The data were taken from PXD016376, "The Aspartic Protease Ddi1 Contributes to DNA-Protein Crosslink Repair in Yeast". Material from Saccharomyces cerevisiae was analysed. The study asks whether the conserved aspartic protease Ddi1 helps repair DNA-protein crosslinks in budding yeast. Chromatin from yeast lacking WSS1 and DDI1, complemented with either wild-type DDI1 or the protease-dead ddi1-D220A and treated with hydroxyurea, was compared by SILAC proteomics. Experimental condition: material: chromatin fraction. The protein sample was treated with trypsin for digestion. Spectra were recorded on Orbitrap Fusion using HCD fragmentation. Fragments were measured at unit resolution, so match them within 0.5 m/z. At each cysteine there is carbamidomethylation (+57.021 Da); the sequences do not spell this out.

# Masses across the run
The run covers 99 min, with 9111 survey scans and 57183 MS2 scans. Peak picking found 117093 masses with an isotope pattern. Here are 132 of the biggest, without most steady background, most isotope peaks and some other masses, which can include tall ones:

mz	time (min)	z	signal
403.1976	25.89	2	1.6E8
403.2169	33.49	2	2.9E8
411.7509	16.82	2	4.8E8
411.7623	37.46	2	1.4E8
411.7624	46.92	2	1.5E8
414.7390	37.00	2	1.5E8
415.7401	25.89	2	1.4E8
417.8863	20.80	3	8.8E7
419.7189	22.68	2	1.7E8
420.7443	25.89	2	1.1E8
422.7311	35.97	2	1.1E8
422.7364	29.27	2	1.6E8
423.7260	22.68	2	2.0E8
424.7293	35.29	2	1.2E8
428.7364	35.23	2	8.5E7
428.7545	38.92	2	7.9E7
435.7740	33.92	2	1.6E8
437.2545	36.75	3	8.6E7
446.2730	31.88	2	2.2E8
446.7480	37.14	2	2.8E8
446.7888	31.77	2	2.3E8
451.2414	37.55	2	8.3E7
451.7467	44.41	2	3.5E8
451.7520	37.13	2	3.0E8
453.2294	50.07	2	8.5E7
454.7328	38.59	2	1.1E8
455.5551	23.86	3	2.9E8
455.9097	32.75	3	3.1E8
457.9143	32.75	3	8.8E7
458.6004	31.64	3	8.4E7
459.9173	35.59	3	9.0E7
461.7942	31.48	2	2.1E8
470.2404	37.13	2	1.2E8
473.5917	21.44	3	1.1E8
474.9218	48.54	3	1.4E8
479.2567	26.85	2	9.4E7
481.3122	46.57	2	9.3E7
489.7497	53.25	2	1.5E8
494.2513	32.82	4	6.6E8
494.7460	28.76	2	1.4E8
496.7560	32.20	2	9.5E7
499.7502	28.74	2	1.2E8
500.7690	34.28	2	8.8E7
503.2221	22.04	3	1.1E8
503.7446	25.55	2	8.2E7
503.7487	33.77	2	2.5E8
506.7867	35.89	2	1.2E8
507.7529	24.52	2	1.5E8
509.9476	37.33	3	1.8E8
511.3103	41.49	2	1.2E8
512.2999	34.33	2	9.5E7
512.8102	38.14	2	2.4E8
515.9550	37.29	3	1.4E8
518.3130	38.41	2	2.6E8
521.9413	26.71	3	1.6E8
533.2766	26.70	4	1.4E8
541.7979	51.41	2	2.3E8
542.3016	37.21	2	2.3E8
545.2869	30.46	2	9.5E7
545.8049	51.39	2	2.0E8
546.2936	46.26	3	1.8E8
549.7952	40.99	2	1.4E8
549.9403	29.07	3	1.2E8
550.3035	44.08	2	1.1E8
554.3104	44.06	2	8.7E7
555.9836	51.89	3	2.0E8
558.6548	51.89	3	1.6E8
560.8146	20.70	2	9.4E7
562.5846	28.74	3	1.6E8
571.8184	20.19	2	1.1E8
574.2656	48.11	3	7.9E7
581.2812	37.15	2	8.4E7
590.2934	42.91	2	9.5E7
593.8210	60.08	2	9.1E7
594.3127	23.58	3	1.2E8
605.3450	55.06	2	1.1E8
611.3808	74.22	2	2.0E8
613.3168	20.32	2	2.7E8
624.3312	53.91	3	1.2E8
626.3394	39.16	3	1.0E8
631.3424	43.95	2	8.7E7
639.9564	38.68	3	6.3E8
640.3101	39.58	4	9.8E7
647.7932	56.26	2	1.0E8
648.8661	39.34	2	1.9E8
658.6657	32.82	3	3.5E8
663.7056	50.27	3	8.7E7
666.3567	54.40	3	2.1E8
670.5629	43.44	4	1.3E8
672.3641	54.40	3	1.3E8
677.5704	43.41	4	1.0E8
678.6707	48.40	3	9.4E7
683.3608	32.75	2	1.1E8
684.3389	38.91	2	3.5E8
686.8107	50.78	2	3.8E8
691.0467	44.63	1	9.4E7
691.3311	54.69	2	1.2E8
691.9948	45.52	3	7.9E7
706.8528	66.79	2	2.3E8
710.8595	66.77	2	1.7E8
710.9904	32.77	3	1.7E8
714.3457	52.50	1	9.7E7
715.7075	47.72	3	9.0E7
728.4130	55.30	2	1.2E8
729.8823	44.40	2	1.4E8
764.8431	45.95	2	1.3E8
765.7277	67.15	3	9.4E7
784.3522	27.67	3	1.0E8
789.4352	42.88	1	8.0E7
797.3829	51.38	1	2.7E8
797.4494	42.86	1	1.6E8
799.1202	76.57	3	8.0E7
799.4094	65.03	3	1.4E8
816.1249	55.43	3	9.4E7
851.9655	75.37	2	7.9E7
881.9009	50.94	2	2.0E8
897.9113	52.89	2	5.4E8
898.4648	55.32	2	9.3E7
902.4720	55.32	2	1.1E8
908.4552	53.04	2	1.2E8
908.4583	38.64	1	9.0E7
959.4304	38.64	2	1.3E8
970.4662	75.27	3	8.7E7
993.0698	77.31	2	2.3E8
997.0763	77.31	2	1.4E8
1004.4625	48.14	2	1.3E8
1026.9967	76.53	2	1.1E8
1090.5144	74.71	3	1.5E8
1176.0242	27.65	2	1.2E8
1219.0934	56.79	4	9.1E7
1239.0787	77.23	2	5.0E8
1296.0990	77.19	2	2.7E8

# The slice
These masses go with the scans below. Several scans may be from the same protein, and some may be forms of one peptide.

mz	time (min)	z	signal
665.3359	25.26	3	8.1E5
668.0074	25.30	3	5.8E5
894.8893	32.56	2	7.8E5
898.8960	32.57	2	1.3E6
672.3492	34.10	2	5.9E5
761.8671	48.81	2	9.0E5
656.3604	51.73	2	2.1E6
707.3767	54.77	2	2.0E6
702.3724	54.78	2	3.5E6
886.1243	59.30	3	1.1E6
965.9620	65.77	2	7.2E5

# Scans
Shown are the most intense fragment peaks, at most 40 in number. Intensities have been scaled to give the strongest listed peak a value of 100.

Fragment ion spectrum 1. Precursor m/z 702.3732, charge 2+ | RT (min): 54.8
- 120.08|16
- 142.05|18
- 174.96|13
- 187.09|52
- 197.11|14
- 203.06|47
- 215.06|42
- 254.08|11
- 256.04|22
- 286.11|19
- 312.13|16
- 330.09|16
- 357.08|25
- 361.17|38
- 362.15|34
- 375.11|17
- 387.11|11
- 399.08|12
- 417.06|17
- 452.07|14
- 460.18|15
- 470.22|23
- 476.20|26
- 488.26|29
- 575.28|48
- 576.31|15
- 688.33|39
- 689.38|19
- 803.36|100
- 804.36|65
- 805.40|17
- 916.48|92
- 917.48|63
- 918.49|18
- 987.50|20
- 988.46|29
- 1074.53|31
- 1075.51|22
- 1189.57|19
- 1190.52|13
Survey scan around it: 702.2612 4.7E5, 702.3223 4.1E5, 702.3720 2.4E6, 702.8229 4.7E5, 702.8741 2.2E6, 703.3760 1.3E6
Putative peptide: LTDSAIDIVDSVR (prob. 99%)
Labelled peaks: 174.96: y1 | 361.17: y3 | 476.20: y4 | 575.28: y5 | 688.33: y6 | 803.36: y7 | 916.48: y8 | 987.50: y9 | 1074.53: y10 | 1189.57: y11 | 215.06: b2 | 330.09: b3 | 417.06: b4 | 488.26: b5 | 256.04: y2-H2O | 197.11: b2-H2O | 312.13: b3-H2O | 399.08: b4-H2O | 470.22: b5-H2O | 187.09: a2 | 460.18: a5 | 576.31: y5 iso1 | 689.38: y6 iso1 | 804.36: y7 iso1 | 917.48: y8 iso1 | 1075.51: y10 iso1 | 1190.52: y11 iso1

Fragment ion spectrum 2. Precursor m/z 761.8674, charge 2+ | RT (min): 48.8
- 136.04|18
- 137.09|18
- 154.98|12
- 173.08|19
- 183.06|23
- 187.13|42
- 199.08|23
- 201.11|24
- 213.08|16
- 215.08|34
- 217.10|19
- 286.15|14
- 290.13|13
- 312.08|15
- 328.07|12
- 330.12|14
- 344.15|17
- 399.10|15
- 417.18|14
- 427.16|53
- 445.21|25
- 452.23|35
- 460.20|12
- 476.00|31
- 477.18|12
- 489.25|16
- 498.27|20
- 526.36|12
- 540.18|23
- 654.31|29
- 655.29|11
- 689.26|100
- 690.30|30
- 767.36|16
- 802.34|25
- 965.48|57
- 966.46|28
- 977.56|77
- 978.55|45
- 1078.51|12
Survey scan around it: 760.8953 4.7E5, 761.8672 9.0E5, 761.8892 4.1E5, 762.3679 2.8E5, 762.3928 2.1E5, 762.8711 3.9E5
Putative peptide: DVETIYIPDNESK (prob. 99%)
Labelled peaks: 477.18: y4 | 689.26: y6 | 802.34: y7 | 965.48: y8 | 1078.51: y9 | 215.08: b2 | 344.15: b3 | 445.21: b4 | 217.10: y2-NH3 | 460.20: y4-NH3 | 427.16: b4-H2O | 540.18: b5-H2O | 187.13: a2 | 417.18: a4 | 136.04: imm Y | 690.30: y6 iso1 | 966.46: y8 iso1

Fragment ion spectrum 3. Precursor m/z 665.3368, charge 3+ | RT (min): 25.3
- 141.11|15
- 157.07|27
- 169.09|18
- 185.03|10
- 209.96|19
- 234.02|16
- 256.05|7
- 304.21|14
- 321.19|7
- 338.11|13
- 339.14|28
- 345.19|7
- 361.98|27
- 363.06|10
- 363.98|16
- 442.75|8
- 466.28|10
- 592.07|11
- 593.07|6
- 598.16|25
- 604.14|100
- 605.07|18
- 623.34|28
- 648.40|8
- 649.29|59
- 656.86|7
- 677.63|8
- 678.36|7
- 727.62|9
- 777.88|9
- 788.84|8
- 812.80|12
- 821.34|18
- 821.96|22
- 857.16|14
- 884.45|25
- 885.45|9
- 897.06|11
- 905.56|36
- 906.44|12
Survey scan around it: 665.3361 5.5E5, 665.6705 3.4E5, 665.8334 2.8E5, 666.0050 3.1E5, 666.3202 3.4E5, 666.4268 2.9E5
Putative peptide: ALPASTVNNNQPSHSIESK (prob. 99%)
Labelled peaks: 234.02: y2 | 884.45: y8 | 442.75: y8(2+) | 677.63: y12(2+) | 727.62: y13(2+) | 777.88: y14(2+) | 821.34: y15(2+) | 857.16: y16(2+) | 905.56: y17(2+) | 185.03: b2 | 345.19: y3-H2O | 157.07: a2 | 604.14: b12(2+) or y17(3+) | 885.45: y8 iso1

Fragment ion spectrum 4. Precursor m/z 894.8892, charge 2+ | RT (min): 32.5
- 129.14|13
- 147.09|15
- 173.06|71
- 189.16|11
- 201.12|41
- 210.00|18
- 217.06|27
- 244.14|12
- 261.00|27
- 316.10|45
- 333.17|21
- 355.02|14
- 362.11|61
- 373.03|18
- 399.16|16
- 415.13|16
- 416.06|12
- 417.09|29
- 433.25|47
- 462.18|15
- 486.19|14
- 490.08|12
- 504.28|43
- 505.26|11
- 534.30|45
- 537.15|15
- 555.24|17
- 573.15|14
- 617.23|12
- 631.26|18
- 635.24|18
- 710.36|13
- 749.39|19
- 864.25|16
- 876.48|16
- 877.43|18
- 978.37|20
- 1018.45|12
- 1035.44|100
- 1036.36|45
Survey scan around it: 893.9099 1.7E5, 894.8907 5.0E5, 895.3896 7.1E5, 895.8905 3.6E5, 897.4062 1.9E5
Putative peptide: SLDTSSYGNDNMAATNK (prob. 99%)
Labelled peaks: 147.09: y1 | 261.00: y2 | 362.11: y3 | 433.25: y4 | 635.24: y6 | 749.39: y7 | 864.25: y8 | 978.37: y9 | 1035.44: y10 | 201.12: b2 | 316.10: b3 | 417.09: b4 | 129.14: y1-H2O | 244.14: y2-NH3 | 415.13: y4-H2O | 617.23: y6-H2O | 1018.45: y10-NH3 | 399.16: b4-H2O | 573.15: b6-H2O | 173.06: a2 | 486.19: b5-H2O or y5-H2O | 504.28: y5 or b5 | 1036.36: y10 iso1

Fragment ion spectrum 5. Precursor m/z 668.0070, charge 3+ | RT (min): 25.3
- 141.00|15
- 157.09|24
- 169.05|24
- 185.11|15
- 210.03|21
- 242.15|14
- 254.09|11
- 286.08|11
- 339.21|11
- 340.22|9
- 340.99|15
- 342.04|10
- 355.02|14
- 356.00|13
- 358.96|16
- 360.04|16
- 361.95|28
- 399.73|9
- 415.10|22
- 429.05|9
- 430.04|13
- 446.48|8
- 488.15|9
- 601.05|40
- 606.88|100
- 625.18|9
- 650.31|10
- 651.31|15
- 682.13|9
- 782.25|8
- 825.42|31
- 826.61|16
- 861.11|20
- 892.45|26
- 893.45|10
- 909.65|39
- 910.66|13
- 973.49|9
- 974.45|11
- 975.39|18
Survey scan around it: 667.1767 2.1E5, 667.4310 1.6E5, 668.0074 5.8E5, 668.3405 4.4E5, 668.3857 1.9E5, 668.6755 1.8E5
Relative to scan 3, the neutral mass is about 8.01 Da heavier. Recurring here: that scan's b2. Moved by the same mass, divided by the ion's charge: that scan's y2 to 242.15, y8 to 892.45, y8(2+) to 446.48, y12(2+) to 682.13, y14(2+) to 782.25.
Putative peptide: ALPASTVNNNQPSHSIESK[Label:13C(6)15N(2)] (prob. 99%)
Labelled peaks: 242.15: y2 | 892.45: y8 | 446.48: y8(2+) | 340.99: y9(3+) | 625.18: y11(2+) | 682.13: y12(2+) | 488.15: y13(3+) | 782.25: y14(2+) | 825.42: y15(2+) | 861.11: y16(2+) | 909.65: y17(2+) | 606.88: y17(3+) | 185.11: b2 | 157.09: a2 | 254.09: a3 | 893.45: y8 iso1

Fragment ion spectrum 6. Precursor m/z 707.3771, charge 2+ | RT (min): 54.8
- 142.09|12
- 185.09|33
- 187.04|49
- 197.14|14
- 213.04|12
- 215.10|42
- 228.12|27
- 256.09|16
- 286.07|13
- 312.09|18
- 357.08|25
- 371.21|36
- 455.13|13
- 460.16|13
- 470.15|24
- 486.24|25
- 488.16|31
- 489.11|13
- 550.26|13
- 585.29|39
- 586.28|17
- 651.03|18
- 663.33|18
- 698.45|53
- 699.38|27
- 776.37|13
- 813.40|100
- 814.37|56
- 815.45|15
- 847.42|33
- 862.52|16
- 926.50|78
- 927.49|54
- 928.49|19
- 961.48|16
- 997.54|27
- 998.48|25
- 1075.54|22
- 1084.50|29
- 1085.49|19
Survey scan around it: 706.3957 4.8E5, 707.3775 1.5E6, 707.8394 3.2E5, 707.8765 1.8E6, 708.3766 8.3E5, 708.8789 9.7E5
Compared with scan 1, this peptide measures about 10.01 Da heavier. Recurring here: that scan's b2 and b5. Moved by the same mass: that scan's y1 to 185.09, y3 to 371.21, y4 to 486.24, y5 to 585.29, y7 to 813.40.
Putative peptide: LTDSAIDIVDSVR[Label:13C(6)15N(4)] (prob. 99%)
Labelled peaks: 185.09: y1 | 371.21: y3 | 486.24: y4 | 585.29: y5 | 813.40: y7 | 926.50: y8 | 997.54: y9 | 1084.50: y10 | 651.03: y12(2+) | 215.10: b2 | 488.16: b5 | 928.49: b9 | 197.14: b2-H2O | 312.09: b3-H2O | 470.15: b5-H2O | 187.04: a2 | 460.16: a5 | 489.11: b5 iso1 | 586.28: y5 iso1 | 814.37: y7 iso1 | 927.49: y8 iso1 | 1085.49: y10 iso1

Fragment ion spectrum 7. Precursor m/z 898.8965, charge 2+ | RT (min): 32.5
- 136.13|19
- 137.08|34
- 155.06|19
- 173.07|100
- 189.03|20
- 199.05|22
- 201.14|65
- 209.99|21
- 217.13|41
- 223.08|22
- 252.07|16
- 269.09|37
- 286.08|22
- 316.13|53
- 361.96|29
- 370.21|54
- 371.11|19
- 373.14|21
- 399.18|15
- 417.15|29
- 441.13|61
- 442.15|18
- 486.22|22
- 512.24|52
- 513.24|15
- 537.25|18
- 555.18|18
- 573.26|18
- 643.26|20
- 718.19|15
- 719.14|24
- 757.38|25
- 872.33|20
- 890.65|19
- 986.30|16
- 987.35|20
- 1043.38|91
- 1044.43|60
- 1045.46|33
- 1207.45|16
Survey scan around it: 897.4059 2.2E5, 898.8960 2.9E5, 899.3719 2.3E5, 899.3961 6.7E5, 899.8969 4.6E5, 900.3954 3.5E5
Against scan 4, this peptide measures about 8.01 Da heavier. The peaks in common include scan 4's b2, b3 and b4. Shifted by that mass: scan 4's y1 to 155.06, y2 to 269.09, y3 to 370.21, y4 to 441.13, y6 to 643.26.
Putative peptide: SLDTSSYGNDNMAATNK[Label:13C(6)15N(2)] (prob. 99%)
Labelled peaks: 155.06: y1 | 269.09: y2 | 370.21: y3 | 441.13: y4 | 512.24: y5 | 643.26: y6 | 757.38: y7 | 872.33: y8 | 986.30: y9 | 1043.38: y10 | 201.14: b2 | 316.13: b3 | 417.15: b4 | 137.08: y1-H2O | 252.07: y2-NH3 | 399.18: b4-H2O | 486.22: b5-H2O | 573.26: b6-H2O | 173.07: a2 | 136.13: imm Y | 371.11: y3 iso1 | 442.15: y4 iso1 | 513.24: y5 iso1 | 1044.43: y10 iso1

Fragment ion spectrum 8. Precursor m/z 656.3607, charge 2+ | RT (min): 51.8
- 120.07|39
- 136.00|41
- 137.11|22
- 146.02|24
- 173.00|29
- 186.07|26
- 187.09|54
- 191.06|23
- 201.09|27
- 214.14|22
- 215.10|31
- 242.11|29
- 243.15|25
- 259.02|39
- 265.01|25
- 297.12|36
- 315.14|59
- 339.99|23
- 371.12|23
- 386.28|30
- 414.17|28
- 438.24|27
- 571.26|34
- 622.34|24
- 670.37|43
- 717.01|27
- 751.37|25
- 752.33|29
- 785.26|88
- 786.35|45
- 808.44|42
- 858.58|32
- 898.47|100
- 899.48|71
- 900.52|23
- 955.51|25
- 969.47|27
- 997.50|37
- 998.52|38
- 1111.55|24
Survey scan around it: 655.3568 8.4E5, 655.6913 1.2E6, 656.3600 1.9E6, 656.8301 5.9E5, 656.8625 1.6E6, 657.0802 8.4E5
Putative peptide: VTNVLDVVTEGR[Label:13C(6)15N(4)] (prob. 99%)
Labelled peaks: 242.11: y2 | 371.12: y3 | 571.26: y5 | 670.37: y6 | 785.26: y7 | 898.47: y8 | 997.50: y9 | 1111.55: y10 | 201.09: b2 | 315.14: b3 | 414.17: b4 | 297.12: b3-H2O | 173.00: a2 | 786.35: y7 iso1 | 899.48: y8 iso1

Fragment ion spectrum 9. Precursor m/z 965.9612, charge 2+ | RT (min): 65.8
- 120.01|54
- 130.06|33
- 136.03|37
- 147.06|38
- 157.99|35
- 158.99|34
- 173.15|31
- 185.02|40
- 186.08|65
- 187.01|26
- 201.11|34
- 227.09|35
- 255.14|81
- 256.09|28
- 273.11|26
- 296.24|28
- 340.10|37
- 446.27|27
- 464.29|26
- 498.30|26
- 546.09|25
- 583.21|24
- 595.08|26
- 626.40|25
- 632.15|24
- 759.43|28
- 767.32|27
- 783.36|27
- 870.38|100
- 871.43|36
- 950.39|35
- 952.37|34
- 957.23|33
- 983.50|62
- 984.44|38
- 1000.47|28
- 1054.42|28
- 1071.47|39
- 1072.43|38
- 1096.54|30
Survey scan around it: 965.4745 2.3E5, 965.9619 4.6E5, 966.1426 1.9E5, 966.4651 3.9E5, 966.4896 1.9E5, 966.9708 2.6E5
Putative peptide: NASFNDADLLSSSYWIK (prob. 99%)
Labelled peaks: 147.06: y1 | 446.27: y3 | 783.36: y6 | 870.38: y7 | 983.50: y8 | 1096.54: y9 | 186.08: b2 | 273.11: b3 | 130.06: y1-NH3 | 255.14: b3-H2O | 632.15: b6-NH3 | 157.99: a2 | 957.23: prec-H2O(2+) | 120.01: imm F | 136.03: imm Y | 871.43: y7 iso1 | 984.44: y8 iso1

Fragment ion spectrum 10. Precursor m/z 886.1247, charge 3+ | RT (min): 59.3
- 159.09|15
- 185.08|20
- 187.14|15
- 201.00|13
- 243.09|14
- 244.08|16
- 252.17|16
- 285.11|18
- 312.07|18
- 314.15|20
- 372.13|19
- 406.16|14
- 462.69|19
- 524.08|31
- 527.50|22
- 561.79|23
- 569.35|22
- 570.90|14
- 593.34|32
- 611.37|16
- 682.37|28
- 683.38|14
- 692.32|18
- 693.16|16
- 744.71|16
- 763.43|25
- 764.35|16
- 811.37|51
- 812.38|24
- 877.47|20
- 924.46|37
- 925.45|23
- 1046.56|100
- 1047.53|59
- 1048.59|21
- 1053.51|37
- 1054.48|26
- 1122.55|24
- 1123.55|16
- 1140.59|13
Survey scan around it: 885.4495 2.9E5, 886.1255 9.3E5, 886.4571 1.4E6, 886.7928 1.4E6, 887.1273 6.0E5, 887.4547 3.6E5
Putative peptide: R[Label:13C(6)15N(4)]SVSEIEIESVQDQPSVAVGSFFK[Label:13C(6)15N(2)] (prob. 90%)
Labelled peaks: 593.34: y5 | 692.32: y6 | 763.43: y7 | 1046.56: y10 | 524.08: y10(2+) | 569.35: b5 | 682.37: b6 | 811.37: b7 | 406.16: b7(2+) | 924.46: b8 | 462.69: b8(2+) | 1053.51: b9 | 527.50: b9(2+) | 1140.59: b10 | 570.90: b10(2+) | 1122.55: b10-H2O | 285.11: y2-NH3 or b5(2+) | 683.38: b6 iso1 | 764.35: y7 iso1 | 812.38: b7 iso1 | 925.45: b8 iso1 | 1047.53: y10 iso1 | 1054.48: b9 iso1

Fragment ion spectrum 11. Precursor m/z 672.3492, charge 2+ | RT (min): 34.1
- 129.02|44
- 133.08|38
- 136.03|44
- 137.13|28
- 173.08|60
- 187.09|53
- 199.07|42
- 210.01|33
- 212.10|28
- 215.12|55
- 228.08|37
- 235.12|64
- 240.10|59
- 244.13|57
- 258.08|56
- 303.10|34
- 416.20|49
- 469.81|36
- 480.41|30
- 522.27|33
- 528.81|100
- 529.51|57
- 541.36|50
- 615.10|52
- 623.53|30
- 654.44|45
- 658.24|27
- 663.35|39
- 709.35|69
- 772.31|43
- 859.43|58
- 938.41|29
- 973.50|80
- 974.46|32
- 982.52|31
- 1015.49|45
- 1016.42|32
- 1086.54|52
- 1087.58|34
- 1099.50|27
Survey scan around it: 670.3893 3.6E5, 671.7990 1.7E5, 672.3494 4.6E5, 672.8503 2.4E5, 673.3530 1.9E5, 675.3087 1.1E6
Putative peptide: EQLNSNEIIQR (prob. 99%)
Labelled peaks: 303.10: y2 | 416.20: y3 | 772.31: y6 | 859.43: y7 | 973.50: y8 | 1086.54: y9 | 258.08: b2 | 240.10: b2-H2O | 658.24: y5 or a6 | 663.35: prec-H2O(2+) | 974.46: y8 iso1 | 1087.58: y9 iso1

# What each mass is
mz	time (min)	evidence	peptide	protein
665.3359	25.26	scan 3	ALPASTVNNNQPSHSIESK	ADR1
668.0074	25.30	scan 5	ALPASTVNNNQPSHSIESK[Label:13C(6)15N(2)]	ADR1
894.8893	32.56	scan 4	SLDTSSYGNDNMAATNK	ADR1
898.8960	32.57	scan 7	SLDTSSYGNDNMAATNK[Label:13C(6)15N(2)]	ADR1
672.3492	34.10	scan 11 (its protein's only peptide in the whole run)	EQLNSNEIIQR	UBP7 (rests on one peptide)
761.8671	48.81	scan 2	DVETIYIPDNESK	ADR1
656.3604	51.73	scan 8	VTNVLDVVTEGR[Label:13C(6)15N(4)]	LSM12
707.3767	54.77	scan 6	LTDSAIDIVDSVR[Label:13C(6)15N(4)]	RPA49
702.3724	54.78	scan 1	LTDSAIDIVDSVR	RPA49
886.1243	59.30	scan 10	R[Label:13C(6)15N(4)]SVSEIEIESVQDQPSVAVGSFFK[Label:13C(6)15N(2)]	RPA49
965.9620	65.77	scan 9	NASFNDADLLSSSYWIK	ADR1

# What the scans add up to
- Scans 1, 6 and 10: 2 peptides of DNA-directed RNA polymerase I subunit RPA49 (RPA49, Q01080). These scans cover residues 5-28 and 154-166 of its 415 residues.
- Scans 2, 3, 4, 5, 7 and 9: 4 peptides of Regulatory protein ADR1 (ADR1, P07248). These scans cover residues 339-355, 571-589, 869-881 and 953-969 of its 1323 residues.